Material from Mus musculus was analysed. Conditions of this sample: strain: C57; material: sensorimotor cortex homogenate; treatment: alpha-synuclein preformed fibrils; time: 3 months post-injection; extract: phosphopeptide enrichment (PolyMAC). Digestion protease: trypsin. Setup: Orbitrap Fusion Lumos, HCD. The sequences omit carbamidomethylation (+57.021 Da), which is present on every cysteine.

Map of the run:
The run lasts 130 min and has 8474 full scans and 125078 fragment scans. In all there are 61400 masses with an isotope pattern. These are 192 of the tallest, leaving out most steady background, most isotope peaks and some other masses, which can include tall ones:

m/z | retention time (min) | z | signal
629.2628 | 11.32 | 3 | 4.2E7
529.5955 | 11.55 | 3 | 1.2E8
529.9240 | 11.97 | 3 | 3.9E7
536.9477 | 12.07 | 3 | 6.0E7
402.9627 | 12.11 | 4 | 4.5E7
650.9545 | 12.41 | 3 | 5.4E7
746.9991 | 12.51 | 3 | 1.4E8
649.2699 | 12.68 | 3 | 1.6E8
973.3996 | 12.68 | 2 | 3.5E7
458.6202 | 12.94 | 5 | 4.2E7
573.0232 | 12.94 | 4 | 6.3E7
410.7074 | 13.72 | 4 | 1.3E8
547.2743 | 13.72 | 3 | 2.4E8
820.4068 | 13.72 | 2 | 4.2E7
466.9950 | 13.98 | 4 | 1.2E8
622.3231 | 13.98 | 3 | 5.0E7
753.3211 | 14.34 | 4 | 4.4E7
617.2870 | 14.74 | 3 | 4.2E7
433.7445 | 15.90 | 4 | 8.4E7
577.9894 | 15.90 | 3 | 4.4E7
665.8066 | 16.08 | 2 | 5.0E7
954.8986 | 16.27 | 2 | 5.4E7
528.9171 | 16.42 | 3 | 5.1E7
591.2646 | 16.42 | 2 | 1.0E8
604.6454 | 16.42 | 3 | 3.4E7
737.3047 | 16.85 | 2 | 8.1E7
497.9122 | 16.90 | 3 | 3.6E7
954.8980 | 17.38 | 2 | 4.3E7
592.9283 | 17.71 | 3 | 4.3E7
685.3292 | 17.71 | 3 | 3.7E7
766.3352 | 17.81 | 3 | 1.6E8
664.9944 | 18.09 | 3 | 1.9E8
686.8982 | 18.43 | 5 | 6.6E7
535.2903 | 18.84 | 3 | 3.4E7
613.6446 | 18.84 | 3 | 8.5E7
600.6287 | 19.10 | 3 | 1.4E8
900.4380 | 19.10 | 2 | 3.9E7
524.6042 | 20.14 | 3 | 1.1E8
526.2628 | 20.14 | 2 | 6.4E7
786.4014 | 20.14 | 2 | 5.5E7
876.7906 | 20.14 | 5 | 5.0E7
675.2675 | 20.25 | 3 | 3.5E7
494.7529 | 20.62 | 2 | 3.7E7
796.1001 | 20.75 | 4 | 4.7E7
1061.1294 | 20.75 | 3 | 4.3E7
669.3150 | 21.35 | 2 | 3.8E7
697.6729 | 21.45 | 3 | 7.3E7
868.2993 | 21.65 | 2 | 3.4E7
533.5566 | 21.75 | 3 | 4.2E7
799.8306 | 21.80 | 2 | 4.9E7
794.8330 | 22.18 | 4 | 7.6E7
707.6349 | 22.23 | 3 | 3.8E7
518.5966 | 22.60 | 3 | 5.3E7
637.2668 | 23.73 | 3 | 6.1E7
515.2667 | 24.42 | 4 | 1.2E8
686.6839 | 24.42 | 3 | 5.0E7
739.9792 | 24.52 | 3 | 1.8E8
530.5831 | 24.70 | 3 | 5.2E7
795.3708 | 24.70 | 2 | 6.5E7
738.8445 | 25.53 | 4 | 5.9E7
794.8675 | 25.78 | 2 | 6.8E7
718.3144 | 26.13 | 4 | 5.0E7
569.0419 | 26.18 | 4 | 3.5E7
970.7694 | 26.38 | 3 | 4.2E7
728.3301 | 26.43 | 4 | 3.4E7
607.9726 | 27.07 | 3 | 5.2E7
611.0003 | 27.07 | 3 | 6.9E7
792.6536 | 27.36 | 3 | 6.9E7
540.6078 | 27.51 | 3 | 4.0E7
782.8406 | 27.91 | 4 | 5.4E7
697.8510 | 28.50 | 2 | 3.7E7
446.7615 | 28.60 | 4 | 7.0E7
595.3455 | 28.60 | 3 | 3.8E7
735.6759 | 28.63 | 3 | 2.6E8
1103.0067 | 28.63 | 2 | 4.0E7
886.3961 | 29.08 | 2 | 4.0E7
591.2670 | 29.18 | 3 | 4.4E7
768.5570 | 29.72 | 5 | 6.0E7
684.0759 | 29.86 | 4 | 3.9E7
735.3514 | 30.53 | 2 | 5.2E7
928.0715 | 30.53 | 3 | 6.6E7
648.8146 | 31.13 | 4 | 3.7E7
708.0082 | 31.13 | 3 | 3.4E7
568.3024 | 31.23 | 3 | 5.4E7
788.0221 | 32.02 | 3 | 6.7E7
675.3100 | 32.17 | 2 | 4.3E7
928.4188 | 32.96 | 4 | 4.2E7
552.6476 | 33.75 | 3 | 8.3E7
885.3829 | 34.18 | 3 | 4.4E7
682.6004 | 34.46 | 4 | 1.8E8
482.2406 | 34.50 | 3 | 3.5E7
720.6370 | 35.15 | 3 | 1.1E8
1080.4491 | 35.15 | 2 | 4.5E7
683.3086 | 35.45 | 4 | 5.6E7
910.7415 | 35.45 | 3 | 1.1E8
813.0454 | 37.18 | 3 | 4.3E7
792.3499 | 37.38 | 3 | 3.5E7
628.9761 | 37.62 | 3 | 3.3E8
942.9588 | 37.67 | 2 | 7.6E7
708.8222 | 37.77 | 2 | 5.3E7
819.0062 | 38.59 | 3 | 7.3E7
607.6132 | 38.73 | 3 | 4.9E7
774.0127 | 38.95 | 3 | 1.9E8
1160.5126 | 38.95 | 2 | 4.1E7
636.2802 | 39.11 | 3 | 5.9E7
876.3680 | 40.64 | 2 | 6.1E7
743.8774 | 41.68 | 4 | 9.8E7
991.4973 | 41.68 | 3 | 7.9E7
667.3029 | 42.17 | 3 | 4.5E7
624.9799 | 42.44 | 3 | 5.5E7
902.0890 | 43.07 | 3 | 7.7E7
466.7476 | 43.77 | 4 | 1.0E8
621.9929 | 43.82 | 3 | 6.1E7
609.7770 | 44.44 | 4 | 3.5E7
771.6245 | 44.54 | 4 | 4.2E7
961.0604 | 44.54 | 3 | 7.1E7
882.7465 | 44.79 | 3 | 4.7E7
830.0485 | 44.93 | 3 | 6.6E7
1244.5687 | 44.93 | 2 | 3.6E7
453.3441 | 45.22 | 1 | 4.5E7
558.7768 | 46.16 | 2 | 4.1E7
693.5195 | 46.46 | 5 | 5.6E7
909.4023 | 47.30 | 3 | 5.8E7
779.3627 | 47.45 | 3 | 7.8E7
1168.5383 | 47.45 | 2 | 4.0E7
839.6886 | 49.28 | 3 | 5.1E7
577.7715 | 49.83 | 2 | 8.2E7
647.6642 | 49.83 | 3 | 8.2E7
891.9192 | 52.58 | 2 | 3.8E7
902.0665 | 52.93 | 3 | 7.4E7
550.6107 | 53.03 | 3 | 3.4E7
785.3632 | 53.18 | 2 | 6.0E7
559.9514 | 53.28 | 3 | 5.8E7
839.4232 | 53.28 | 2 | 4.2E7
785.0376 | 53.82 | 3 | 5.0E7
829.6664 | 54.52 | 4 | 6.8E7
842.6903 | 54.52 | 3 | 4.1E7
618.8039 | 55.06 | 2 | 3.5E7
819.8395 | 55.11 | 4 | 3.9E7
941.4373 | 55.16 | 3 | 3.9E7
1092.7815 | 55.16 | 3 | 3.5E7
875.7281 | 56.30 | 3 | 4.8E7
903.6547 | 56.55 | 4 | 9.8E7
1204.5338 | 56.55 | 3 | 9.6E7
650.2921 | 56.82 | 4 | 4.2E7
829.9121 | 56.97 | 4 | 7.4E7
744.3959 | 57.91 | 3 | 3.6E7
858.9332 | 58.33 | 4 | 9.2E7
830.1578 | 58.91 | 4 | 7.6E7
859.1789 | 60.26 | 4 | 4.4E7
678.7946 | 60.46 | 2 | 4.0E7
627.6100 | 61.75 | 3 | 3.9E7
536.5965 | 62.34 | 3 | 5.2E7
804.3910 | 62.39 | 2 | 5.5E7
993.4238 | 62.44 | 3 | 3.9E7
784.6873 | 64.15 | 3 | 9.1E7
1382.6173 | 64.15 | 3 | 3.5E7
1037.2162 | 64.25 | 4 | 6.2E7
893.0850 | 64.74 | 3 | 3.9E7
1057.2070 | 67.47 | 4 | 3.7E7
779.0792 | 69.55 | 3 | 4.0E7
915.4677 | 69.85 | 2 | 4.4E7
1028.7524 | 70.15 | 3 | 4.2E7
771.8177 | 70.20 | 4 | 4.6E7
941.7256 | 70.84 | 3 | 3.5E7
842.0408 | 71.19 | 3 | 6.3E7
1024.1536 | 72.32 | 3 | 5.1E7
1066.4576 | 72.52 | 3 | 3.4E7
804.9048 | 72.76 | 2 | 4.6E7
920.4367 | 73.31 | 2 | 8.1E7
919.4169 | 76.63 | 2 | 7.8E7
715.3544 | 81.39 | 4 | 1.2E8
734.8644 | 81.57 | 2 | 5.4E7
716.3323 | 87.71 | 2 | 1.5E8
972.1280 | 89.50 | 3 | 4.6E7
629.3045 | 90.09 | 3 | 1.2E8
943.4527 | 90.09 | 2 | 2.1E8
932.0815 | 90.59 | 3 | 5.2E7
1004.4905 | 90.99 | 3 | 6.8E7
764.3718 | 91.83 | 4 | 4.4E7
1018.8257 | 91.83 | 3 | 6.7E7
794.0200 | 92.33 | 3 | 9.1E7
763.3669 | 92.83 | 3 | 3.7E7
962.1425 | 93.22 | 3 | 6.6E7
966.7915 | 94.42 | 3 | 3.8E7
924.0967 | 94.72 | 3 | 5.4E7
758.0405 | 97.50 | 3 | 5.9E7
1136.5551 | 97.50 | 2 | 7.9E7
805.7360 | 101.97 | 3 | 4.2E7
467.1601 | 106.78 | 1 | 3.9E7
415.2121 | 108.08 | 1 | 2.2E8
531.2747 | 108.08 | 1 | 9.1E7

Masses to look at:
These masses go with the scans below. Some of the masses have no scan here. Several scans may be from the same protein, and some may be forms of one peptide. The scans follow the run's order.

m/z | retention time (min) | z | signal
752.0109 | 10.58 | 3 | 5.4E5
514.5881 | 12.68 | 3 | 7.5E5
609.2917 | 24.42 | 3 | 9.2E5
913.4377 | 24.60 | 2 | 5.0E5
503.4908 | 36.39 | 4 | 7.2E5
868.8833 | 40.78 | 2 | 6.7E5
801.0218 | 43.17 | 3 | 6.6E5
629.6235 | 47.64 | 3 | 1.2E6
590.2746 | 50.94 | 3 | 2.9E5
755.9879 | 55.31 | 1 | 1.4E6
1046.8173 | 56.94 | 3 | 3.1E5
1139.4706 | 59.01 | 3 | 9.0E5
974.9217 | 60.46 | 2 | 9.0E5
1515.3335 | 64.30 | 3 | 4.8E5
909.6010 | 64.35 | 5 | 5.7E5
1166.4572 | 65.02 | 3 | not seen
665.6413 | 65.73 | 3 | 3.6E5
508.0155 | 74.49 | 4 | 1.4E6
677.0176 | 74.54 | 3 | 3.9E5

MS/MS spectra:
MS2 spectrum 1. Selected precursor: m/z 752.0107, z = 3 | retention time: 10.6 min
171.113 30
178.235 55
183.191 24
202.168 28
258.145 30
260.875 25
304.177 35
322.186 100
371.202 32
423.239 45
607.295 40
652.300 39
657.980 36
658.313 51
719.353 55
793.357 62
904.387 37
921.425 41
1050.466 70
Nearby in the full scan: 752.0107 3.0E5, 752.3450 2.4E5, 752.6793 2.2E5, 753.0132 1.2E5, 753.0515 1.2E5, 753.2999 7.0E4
Ranking:
* ALHTCS(ph)PTKKEQGEASSSQK (confidence 0.70)
* ALHTCSPT(ph)KKEQGEASSSQK (confidence 0.20)
Protein: Potassium voltage-gated channel subfamily KQT member 5 (Kcnq5, Q9JK45)
Peak assignments (top candidate):
258.145 y2-NH3
304.177 b3-H2O
322.186 b3
423.239 b4
607.295 y6
652.300 b6-H3PO4
719.353 precursor-H3PO4^3
793.357 y8
904.387 y9-NH3
921.425 y9
1050.466 y10

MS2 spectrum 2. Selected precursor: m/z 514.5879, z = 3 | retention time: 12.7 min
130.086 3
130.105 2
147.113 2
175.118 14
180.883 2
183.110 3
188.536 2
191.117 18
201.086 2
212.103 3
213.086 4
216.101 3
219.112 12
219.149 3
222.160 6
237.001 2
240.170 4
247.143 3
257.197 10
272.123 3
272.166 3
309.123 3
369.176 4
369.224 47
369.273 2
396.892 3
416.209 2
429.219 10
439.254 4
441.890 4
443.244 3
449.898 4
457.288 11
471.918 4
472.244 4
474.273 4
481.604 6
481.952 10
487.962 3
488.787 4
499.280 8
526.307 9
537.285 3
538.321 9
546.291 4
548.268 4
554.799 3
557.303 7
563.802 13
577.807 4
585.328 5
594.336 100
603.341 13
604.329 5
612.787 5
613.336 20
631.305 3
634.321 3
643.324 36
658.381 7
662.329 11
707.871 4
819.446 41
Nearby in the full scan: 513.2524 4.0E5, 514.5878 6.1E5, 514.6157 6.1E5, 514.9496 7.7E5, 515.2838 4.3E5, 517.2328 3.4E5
Ranking:
* AFVESQQKS(ph)PGKR (confidence 0.95)
Protein: Microtubule-actin cross-linking factor 1, isoforms 1/2/3/4 (Macf1, Q9QXZ0)
Peak assignments:
175.118 y1
191.117 a2
219.112 b2
429.219 b4-H2O
457.288 y4
499.280 y9-H3PO4^2
526.307 y5-H3PO4
548.268 y9^2
563.802 y10-H3PO4^2
612.787 y10^2
613.336 y11-H3PO4^2
662.329 y11^2

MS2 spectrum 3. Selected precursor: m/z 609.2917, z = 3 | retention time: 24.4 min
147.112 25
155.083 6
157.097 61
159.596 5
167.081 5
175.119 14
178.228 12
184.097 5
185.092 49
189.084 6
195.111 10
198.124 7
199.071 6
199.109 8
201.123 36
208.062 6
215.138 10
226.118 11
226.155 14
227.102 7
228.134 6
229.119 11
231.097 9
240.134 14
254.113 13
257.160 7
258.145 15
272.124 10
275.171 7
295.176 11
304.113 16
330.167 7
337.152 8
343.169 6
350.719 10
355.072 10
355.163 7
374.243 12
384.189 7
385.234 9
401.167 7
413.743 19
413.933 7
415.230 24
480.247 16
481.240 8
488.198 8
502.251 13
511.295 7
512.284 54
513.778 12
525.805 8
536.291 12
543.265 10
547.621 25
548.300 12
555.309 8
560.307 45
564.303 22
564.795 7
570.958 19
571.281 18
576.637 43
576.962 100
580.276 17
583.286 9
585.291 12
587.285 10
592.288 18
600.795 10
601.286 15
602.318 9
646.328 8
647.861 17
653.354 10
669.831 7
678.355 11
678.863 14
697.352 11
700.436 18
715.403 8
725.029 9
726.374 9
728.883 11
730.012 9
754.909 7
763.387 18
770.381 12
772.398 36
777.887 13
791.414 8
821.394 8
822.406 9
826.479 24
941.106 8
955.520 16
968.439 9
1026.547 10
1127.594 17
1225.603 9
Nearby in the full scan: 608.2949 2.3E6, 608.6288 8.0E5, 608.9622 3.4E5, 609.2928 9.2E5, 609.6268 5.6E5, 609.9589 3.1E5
Ranking:
* SPSTDITAEGS(ph)PTKVQK (confidence 0.99)
Protein: Potassium voltage-gated channel subfamily KQT member 5 (Kcnq5, Q9JK45)
Peak assignments:
147.112 y1
157.097 a2
167.081 b2-H2O
185.092 b2
254.113 b3-H2O
257.160 y2-H2O
258.145 y2-NH3
272.124 b3
275.171 y2
304.113 STD internal
330.167 TDI internal
350.719 y6^2
355.163 b4-H2O
374.243 y3
385.234 y7-H3PO4^2
401.167 PSTD internal
413.743 y8-H3PO4^2
488.198 b5
513.778 y10-H3PO4^2
564.303 y11-H3PO4^2
576.637 precursor-H3PO4^3
580.276 y16^3
601.286 b6
669.831 y12^2
678.355 y13-H3PO4^2
678.863 y13-H3PO4^2 M+1
700.436 y6
728.883 y14-H3PO4^2
772.398 y15-H3PO4^2
777.887 y14^2
821.394 y15^2
826.479 y8-H3PO4
955.520 y9-H3PO4
1026.547 y10-H3PO4
1127.594 y11-H3PO4
1225.603 y11

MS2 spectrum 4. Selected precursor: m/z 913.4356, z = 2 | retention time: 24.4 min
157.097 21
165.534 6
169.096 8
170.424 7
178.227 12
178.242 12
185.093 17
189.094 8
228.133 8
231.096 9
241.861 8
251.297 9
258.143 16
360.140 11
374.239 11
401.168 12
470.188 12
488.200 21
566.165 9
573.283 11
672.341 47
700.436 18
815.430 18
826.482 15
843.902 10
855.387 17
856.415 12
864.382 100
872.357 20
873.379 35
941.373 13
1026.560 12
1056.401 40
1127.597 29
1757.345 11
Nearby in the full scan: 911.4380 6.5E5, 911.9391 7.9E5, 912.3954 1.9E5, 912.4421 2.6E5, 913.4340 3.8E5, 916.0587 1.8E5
Same neutral mass as scan 3, in a different charge state and at about the same time. Shared peaks include that scan's b2, b5, y3 and y6.
Ranking:
* SPSTDITAEGS(ph)PTKVQK (confidence 0.90)
Protein: Potassium voltage-gated channel subfamily KQT member 5 (Kcnq5, Q9JK45)
Peak assignments:
157.097 a2
185.093 b2
258.143 y2-NH3
374.239 y3
401.168 PSTD internal
470.188 b5-H2O
488.200 b5
700.436 y6
826.482 y8-H3PO4
1026.560 y10-H3PO4
1127.597 y11-H3PO4

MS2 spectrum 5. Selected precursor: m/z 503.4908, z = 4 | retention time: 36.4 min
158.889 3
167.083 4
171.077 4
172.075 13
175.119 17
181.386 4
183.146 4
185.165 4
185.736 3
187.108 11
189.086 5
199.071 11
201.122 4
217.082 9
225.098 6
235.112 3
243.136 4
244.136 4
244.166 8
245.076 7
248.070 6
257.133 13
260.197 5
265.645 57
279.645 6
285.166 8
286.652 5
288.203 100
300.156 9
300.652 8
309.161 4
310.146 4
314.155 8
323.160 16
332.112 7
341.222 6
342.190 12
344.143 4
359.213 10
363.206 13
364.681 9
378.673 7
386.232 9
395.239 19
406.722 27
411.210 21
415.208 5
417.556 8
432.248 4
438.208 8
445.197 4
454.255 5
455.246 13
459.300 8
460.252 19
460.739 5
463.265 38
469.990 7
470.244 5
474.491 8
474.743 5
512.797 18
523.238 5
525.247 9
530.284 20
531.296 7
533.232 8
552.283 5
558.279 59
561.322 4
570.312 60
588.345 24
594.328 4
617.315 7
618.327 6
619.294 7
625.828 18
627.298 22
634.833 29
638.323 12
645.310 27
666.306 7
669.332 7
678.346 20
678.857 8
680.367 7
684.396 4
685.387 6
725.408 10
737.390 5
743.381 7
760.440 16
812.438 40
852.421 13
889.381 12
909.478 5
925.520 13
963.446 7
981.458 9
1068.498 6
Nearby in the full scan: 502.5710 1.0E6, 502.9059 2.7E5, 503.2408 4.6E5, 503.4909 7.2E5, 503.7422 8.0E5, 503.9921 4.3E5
Ranking:
* RQGS(ph)FSEDVISHKGDLR (confidence 0.98)
Protein: Microtubule-actin cross-linking factor 1, isoforms 1/2/3/4 (Macf1, Q9QXZ0)
Peak assignments:
175.119 y1
189.086 SE-CO internal
199.071 SE-H2O internal
201.122 IS internal
217.082 SE internal
225.098 SH internal
245.076 ED internal
279.645 b5-H3PO4^2
285.166 b2
288.203 y2
323.160 b6-H3PO4^2
342.190 b3
344.143 EDV internal
363.206 y6^2
406.722 y7^2
411.210 b4-H3PO4
438.208 HKGD internal
445.197 b8-H3PO4^2
454.255 y8-H2O^2
460.252 y4
463.265 y8^2
512.797 y9^2
558.279 b5-H3PO4
570.312 y10^2
588.345 y5
625.828 y11-H2O^2
634.833 y11^2
645.310 b6-H3PO4
678.346 y12^2
725.408 y6
812.438 y7
889.381 b8-H3PO4
925.520 y8

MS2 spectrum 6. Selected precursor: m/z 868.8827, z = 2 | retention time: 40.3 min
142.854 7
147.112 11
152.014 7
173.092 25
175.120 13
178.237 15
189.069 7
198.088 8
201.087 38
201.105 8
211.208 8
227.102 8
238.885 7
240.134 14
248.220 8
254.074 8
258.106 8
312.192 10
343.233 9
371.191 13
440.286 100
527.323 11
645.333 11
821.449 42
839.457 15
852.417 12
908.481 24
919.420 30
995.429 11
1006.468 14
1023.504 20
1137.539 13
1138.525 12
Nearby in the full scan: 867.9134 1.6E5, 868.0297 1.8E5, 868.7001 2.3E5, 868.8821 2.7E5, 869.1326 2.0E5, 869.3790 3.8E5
Ranking:
* AELGMNDSPS(ph)QSPPVK (confidence 0.50)
* AELGMNDSPSQS(ph)PPVK (confidence 0.35)
* AELGMNDS(ph)PSQSPPVK (confidence 0.10)
Protein: Acetyl-coenzyme A synthetase, cytoplasmic (Acss2, Q9QXG4)
Peak assignments (top candidate):
147.112 y1
173.092 a2
189.069 GM internal
201.087 b2
343.233 y3
371.191 b4
440.286 y4
527.323 y5
821.449 y8-H3PO4
908.481 y9-H3PO4
919.420 y8
1006.468 y9
1023.504 y10-H3PO4
1137.539 y11-H3PO4

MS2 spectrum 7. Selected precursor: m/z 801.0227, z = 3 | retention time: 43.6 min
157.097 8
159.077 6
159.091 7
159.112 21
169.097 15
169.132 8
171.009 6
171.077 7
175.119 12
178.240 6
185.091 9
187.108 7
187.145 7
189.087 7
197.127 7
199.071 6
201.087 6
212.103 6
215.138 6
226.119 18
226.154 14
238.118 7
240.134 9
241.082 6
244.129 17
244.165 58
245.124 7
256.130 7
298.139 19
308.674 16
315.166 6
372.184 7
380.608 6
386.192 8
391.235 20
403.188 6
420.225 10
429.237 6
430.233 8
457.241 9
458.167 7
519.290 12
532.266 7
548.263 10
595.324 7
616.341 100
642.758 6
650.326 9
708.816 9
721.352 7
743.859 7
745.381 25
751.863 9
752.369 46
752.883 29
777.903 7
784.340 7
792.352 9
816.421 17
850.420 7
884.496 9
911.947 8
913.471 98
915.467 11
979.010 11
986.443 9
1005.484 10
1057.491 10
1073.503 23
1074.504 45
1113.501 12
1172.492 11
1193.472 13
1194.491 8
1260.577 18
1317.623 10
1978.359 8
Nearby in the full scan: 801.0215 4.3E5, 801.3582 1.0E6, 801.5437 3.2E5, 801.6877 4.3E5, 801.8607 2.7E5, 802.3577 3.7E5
Ranking:
* ESGPGS(ph)PAHIESVCPAEPVSASR (confidence 0.60)
* ESGPGSPAHIES(ph)VCPAEPVSASR (confidence 0.15)
* ES(ph)GPGSPAHIESVCPAEPVSASR (confidence 0.15)
Protein: Histone-lysine N-methyltransferase 2A (Kmt2a, P55200)
Peak assignments (top candidate):
175.119 y1
189.087 a2
199.071 b2-H2O
212.103 GPG internal
245.124 y2-NH3
298.139 PAE internal
308.674 y6^2
429.237 IESV internal
457.241 y9^2
458.167 CPAE internal
519.290 y5
616.341 y6
745.381 y7
816.421 y8
913.471 y9
1073.503 y10

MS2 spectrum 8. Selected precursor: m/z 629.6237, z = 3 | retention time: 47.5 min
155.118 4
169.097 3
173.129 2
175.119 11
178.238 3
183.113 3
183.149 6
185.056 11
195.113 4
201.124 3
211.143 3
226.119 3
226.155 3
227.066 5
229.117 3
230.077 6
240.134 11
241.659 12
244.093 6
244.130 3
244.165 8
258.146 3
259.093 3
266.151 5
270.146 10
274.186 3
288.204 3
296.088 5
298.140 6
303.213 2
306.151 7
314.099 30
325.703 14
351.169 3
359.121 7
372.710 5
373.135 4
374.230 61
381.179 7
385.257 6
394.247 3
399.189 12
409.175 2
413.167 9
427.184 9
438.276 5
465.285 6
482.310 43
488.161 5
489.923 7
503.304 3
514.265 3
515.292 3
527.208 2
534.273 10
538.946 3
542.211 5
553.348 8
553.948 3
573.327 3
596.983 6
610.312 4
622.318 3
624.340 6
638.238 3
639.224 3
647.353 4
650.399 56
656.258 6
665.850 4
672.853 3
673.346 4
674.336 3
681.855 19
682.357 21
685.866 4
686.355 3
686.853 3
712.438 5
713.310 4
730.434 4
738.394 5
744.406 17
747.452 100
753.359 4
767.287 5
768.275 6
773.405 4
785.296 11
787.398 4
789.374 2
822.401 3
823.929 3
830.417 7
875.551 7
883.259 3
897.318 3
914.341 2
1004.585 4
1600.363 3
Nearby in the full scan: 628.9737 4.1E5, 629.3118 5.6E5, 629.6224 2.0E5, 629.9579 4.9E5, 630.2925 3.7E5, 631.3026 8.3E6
Ranking:
* (ac)-SDS(ph)LDNEEKPPAPPLR (confidence 0.50)
* (ac)-S(ph)DSLDNEEKPPAPPLR (confidence 0.45)
Protein: Serine/threonine-protein kinase PAK 3 (Pak3, Q61036)
Peak assignments (top candidate):
169.097 PA internal
175.119 y1
183.149 PL-CO internal
195.113 PP internal
201.124 LD-CO internal
211.143 PL internal
226.155 KP internal
227.066 b2-H2O
229.117 LD internal
230.077 DN internal
240.134 EK-H2O internal
241.659 y4^2
244.093 NE internal
258.146 EK internal
259.093 EE internal
266.151 PPA internal
288.204 y2
314.099 b3-H3PO4
325.703 y6^2
359.121 DNE internal
373.135 NEE internal
374.230 y7^2
385.257 y3
394.247 KPPA internal
427.184 b4-H3PO4
438.276 y8^2
465.285 y4-NH3
482.310 y4
488.161 DNEE internal
542.211 b5-H3PO4
553.348 y5
624.340 y11^2
650.399 y6
656.258 b6-H3PO4
672.853 y12-H2O^2
673.346 y12-NH3^2
681.855 y12^2
682.357 y12^2 M+1
730.434 y7-NH3
738.394 y13^2
747.452 y7
785.296 b7-H3PO4
830.417 y15-H3PO4^2
875.551 y8
914.341 b8-H3PO4
1004.585 y9

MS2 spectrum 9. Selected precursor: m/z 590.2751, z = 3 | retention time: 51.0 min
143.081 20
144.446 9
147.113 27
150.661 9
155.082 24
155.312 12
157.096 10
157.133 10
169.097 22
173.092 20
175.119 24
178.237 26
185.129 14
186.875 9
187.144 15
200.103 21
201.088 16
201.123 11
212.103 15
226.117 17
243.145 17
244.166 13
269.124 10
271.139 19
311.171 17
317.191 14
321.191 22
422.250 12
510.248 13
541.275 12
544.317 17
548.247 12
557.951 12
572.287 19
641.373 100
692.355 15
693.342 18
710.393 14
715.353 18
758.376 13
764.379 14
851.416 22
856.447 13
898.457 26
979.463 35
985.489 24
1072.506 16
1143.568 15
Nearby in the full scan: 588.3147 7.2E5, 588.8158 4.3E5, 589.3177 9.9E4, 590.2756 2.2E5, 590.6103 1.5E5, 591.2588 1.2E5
Ranking:
* AAGALGSASSGS(ph)MPNLAAR (confidence 0.85)
* AAGALGSASS(ph)GSMPNLAAR (confidence 0.10)
Protein: FERM domain-containing protein 4A (Frmd4a, Q8BIE6)
Peak assignments (top candidate):
143.081 b2
175.119 y1
200.103 b3
243.145 a4
271.139 b4
317.191 y3
321.191 y6^2
544.317 y5
572.287 y12-H3PO4^2
641.373 y6
898.457 y9-H3PO4
985.489 y10-H3PO4
1072.506 y11-H3PO4
1143.568 y12-H3PO4

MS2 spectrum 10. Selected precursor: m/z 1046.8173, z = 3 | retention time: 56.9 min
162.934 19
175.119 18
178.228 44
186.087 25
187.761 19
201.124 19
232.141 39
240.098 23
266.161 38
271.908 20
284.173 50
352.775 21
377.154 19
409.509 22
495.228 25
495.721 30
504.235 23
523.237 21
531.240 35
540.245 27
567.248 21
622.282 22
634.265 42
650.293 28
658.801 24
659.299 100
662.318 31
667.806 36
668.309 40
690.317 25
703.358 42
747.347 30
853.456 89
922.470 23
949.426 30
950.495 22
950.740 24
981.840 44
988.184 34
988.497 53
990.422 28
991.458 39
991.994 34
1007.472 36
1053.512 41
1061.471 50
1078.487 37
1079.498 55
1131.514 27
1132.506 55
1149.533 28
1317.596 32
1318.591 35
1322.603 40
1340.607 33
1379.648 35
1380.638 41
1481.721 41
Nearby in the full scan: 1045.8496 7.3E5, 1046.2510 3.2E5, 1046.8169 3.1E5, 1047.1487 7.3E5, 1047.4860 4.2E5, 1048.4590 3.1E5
Ranking:
* QQHEQLNEAAQGILTGPGDMS(ph)PSASQVHK (confidence 0.90)
Protein: Microtubule-actin cross-linking factor 1, isoforms 1/2/3/4 (Macf1, Q9QXZ0)
Peak assignments:
186.087 QG internal
240.098 b2-NH3
266.161 y2-H2O
284.173 y2
377.154 b3-NH3
495.228 b8-H2O^2
495.721 b8-NH3^2
504.235 b8^2
531.240 b9-NH3^2
567.248 y10-H2O^2
634.265 b5-NH3
658.801 b12-H2O^2
659.299 b12-NH3^2
667.806 b12^2
668.309 b12^2 M+1
690.317 y14-H3PO4^2
747.347 b6-NH3
853.456 y8
922.470 y9-H3PO4
990.422 b8-NH3
1007.472 b8
1053.512 y10-H3PO4
1061.471 b9-NH3
1078.487 b9
1131.514 b10-H2O
1132.506 b10-NH3
1149.533 b10
1317.596 b12-NH3
1318.591 b12-NH3 M+1
1322.603 y13-H3PO4
1379.648 y14-H3PO4

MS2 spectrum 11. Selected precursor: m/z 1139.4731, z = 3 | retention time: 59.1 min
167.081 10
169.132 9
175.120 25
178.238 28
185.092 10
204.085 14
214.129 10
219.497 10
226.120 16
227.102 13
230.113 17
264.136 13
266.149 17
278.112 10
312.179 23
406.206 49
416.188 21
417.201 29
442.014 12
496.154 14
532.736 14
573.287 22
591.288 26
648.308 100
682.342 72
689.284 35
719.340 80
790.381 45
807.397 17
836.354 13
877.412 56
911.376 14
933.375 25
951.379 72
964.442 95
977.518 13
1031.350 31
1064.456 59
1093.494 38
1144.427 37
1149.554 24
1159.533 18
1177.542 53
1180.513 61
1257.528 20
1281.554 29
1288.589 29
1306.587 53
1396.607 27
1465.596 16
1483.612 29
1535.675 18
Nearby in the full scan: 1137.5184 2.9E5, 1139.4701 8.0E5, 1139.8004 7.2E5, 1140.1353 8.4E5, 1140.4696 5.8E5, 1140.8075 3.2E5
Ranking:
* RGSDASDFDLLETQS(ph)ACSDTSESSAAGGQGSSR (confidence 0.55)
* RGSDASDFDLLETQSACS(ph)DTSESSAAGGQGSSR (confidence 0.20)
* RGSDASDFDLLET(ph)QSACSDTSESSAAGGQGSSR (confidence 0.15)
Protein: Microtubule-actin cross-linking factor 1, isoforms 1/2/3/4 (Macf1, Q9QXZ0)
Peak assignments (top candidate):
175.120 y1
214.129 b2
230.113 TQ internal
406.206 y4
416.188 b4
532.736 b10^2
591.288 y6
648.308 y7
689.284 b7
719.340 y8
790.381 y9
836.354 b8
877.412 y10
933.375 b9-H2O
951.379 b9
964.442 y11
1064.456 b10
1093.494 y12
1149.554 a11
1159.533 b11-H2O
1177.542 b11
1180.513 y13
1281.554 y14
1288.589 b12-H2O
1306.587 b12
1396.607 y15
1465.596 y28^2
1483.612 y16
1535.675 b14

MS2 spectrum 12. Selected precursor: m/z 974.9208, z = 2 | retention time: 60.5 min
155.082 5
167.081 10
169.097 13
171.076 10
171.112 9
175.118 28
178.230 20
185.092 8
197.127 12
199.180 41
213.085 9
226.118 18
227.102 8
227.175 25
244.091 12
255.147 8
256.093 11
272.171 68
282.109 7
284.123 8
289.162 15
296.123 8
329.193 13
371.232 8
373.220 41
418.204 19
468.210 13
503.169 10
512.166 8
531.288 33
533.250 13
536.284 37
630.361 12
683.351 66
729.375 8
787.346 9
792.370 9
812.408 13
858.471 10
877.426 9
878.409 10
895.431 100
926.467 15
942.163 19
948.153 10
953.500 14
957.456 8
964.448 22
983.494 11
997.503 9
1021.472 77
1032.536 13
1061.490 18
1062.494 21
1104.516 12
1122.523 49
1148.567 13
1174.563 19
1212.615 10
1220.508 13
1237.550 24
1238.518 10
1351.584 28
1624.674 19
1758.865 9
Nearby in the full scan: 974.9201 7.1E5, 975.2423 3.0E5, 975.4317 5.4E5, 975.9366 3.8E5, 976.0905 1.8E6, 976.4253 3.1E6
Ranking:
* LLGSENDTGS(ph)PDFYTPR (confidence 0.99)
Protein: FERM domain-containing protein 4A (Frmd4a, Q8BIE6)
Peak assignments:
171.112 LG internal
175.118 y1
185.092 PD-CO internal
199.180 a2
213.085 PD internal
227.175 b2
244.091 EN internal
255.147 y2-NH3
272.171 y2
371.232 b4
373.220 y3
536.284 y4
683.351 y5
877.426 y7-H2O
878.409 y7-NH3
895.431 y7
964.448 y8-H3PO4
1021.472 y9-H3PO4
1122.523 y10-H3PO4
1220.508 y10
1237.550 y11-H3PO4
1351.584 y12-H3PO4
1624.674 y15-H3PO4

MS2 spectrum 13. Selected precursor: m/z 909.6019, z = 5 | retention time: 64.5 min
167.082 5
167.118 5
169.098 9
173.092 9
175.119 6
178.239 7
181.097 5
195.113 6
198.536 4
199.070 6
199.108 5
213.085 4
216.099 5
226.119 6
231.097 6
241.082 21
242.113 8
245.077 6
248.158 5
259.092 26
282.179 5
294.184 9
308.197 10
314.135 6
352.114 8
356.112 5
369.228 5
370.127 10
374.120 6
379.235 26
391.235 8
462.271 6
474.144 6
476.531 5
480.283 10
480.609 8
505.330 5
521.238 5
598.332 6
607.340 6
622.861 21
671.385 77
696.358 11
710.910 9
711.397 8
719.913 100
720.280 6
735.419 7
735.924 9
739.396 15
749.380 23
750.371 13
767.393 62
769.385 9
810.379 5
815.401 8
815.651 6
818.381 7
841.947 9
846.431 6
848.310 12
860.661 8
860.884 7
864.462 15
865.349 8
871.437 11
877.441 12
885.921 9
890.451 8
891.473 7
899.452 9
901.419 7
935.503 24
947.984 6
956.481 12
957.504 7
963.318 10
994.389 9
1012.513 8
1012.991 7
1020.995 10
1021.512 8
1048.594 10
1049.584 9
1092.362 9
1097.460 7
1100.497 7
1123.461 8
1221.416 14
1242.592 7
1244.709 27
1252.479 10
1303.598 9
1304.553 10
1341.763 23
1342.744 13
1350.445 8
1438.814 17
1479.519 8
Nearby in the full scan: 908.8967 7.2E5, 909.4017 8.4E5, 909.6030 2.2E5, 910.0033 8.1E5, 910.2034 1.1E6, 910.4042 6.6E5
Ranking:
* TASEPPLAPPVS(ph)EEEDEEEEEEEDDNEPPPVIAPRPEHTK (confidence 0.90)
Protein: Serine/threonine-protein kinase PAK 3 (Pak3, Q61036)
Peak assignments:
167.118 PP-CO internal
169.098 AP internal
173.092 b2
195.113 PP internal
231.097 EE-CO internal
241.082 EE-H2O internal
242.113 b3-H2O
245.077 ED internal
248.158 y2
259.092 EE internal
282.179 PLA internal
294.184 PPV internal
308.197 PPL internal
314.135 SEP internal
374.120 EED internal
379.235 PPLA internal
391.235 PPPV internal
474.144 EDDN internal
480.283 y13^3
622.861 y11^2
671.385 y12^2
696.358 b7
710.910 y13-H2O^2
711.397 y13-NH3^2
719.913 y13^2
739.396 a8
749.380 b8-H2O
767.393 b8
846.431 b9-H2O
890.451 y16-NH3^2
935.503 y8
956.481 y17^2
1020.995 y18^2
1048.594 y9
1244.709 y11
1341.763 y12
1438.814 y13

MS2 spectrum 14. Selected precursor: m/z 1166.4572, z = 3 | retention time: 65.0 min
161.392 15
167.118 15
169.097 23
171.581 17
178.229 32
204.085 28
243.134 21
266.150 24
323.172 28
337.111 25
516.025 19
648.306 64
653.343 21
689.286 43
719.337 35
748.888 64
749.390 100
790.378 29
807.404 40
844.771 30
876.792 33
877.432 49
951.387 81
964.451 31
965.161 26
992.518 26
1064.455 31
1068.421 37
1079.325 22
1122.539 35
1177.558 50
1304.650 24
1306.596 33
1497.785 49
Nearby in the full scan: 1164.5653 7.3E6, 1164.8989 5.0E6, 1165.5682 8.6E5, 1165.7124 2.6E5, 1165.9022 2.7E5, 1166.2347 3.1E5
Ranking:
* RGSDASDFDLLETQSACS(ph)DTS(ph)ESSAAGGQGSSR via the M+1 peak (confidence 0.15)
* RGSDASDFDLLETQS(ph)ACSDTS(ph)ESSAAGGQGSSR via the M+1 peak (confidence 0.10)
* RGSDASDFDLLETQS(ph)ACS(ph)DTSESSAAGGQGSSR via the M+1 peak (confidence 0.10)
* RGSDASDFDLLETQSACSDT(ph)S(ph)ESSAAGGQGSSR via the M+1 peak (confidence 0.10)
Protein: Microtubule-actin cross-linking factor 1, isoforms 1/2/3/4 (Macf1, Q9QXZ0), if the peptide is right
Peak assignments (top candidate):
648.306 y7
689.286 b7
719.337 y8
790.378 y9
951.387 b9
964.451 y11
1064.455 b10
1068.421 b19^2
1177.558 b11
1306.596 b12

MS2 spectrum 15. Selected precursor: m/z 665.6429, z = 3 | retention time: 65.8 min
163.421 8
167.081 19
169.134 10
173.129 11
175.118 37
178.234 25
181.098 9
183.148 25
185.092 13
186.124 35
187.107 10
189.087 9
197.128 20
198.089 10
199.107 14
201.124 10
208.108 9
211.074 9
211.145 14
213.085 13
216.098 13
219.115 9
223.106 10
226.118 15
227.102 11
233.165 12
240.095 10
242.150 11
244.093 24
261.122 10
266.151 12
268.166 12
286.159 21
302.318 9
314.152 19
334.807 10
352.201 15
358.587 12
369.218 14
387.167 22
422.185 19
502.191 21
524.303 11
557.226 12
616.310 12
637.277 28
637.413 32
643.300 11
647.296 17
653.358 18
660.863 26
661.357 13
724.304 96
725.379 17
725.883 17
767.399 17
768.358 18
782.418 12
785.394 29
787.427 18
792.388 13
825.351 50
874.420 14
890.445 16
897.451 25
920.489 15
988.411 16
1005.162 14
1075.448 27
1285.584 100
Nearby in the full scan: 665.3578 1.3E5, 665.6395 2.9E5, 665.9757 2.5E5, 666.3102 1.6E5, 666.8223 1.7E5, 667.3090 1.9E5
Ranking:
* MS(ph)LLGKPLSYTSSQSCR (confidence 0.99)
Protein: Potassium voltage-gated channel subfamily KQT member 5 (Kcnq5, Q9JK45)
Peak assignments:
175.118 y1
314.152 b3-H3PO4
422.185 y3
637.277 y5
643.300 y11^2
724.304 y6
792.388 y14^2
825.351 y7
988.411 y8
1075.448 y9
1285.584 y11

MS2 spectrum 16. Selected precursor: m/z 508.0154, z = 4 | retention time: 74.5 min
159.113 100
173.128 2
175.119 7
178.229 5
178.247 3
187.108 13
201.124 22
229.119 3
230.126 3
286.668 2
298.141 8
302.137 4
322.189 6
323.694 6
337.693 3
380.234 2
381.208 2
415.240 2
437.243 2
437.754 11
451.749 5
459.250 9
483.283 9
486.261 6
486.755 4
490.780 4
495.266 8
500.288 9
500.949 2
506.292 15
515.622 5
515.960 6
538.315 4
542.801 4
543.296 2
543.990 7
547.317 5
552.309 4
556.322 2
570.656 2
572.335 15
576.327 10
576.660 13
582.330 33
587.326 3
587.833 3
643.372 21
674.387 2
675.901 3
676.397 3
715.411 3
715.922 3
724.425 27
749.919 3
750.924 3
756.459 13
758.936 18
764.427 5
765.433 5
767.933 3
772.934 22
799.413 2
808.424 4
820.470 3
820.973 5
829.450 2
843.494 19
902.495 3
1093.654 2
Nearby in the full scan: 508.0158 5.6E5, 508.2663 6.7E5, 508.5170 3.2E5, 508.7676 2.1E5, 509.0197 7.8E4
Ranking:
* SVDIS(ph)PTRLHSLALHFR (confidence 0.99)
Protein: FERM domain-containing protein 4A (Frmd4a, Q8BIE6)
Peak assignments:
159.113 a2
173.128 SL-CO internal
175.119 y1
187.108 b2
201.124 SL internal
229.119 DI internal
230.126 y3^2
286.668 y4^2
302.137 b3
322.189 y2
459.250 y3
483.283 y12^3
486.261 y16^4
490.780 y8^2
538.315 y9-H2O^2
547.317 y9^2
572.335 y4
643.372 y5
675.901 y11^2
676.397 y11^2 M+1
715.411 y12-H2O^2
715.922 y12-NH3^2
724.425 y12^2
756.459 y6
758.936 y13-H3PO4^2
799.413 y13-NH3^2
843.494 y7
1093.654 y9

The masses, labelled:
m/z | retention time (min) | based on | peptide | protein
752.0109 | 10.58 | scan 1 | ALHTCS(ph)PTKKEQGEASSSQK (site uncertain) | Kcnq5
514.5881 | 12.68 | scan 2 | AFVESQQKS(ph)PGKR | Macf1
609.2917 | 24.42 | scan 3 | SPSTDITAEGS(ph)PTKVQK | Kcnq5
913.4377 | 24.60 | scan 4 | SPSTDITAEGS(ph)PTKVQK | Kcnq5
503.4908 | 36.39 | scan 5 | RQGS(ph)FSEDVISHKGDLR | Macf1
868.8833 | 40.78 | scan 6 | AELGMNDSPS(ph)QSPPVK (site uncertain) | Acss2
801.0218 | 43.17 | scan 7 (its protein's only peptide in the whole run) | ESGPGS(ph)PAHIESVCPAEPVSASR (site uncertain) | Kmt2a (rests on one peptide)
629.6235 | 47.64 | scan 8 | (ac)-SDS(ph)LDNEEKPPAPPLR (site uncertain) | Pak3
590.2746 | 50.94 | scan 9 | AAGALGSASSGS(ph)MPNLAAR (site uncertain) | Frmd4a
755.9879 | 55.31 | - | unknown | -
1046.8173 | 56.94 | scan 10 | QQHEQLNEAAQGILTGPGDMS(ph)PSASQVHK | Macf1
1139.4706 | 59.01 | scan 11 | RGSDASDFDLLETQS(ph)ACSDTSESSAAGGQGSSR (site uncertain) | Macf1
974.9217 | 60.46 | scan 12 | LLGSENDTGS(ph)PDFYTPR | Frmd4a
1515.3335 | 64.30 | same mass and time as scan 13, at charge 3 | TASEPPLAPPVS(ph)EEEDEEEEEEEDDNEPPPVIAPRPEHTK | Pak3
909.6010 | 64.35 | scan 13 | TASEPPLAPPVS(ph)EEEDEEEEEEEDDNEPPPVIAPRPEHTK | Pak3
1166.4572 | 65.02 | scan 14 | RGSDASDFDLLETQSACS(ph)DTS(ph)ESSAAGGQGSSR via the M+1 peak (only a guess) | Macf1, if the peptide is right
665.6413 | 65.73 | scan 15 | MS(ph)LLGKPLSYTSSQSCR | Kcnq5
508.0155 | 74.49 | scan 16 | SVDIS(ph)PTRLHSLALHFR | Frmd4a
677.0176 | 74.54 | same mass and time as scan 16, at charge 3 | SVDIS(ph)PTRLHSLALHFR | Frmd4a

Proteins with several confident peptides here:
- Scans 1, 3, 4 and 15: 3 peptides of Potassium voltage-gated channel subfamily KQT member 5 (Kcnq5, Q9JK45). These scans cover residues 88-104, 400-419 and 448-464 of its 933 residues.
- Scans 2, 5, 10 and 11: 4 peptides of Microtubule-actin cross-linking factor 1, isoforms 1/2/3/4 (Macf1, Q9QXZ0). These scans cover residues 1359-1371, 3886-3902, 4591-4619 and 7294-7326 of its 7354 residues. Scan 14 may belong here too.
- Scans 8 and 13: 2 peptides of Serine/threonine-protein kinase PAK 3 (Pak3, Q61036). These scans cover residues 2-17 and 175-214 of its 559 residues.
- Scans 9, 12 and 16: 3 peptides of FERM domain-containing protein 4A (Frmd4a, Q8BIE6). These scans cover residues 675-691, 703-719 and 774-792 of its 1020 residues.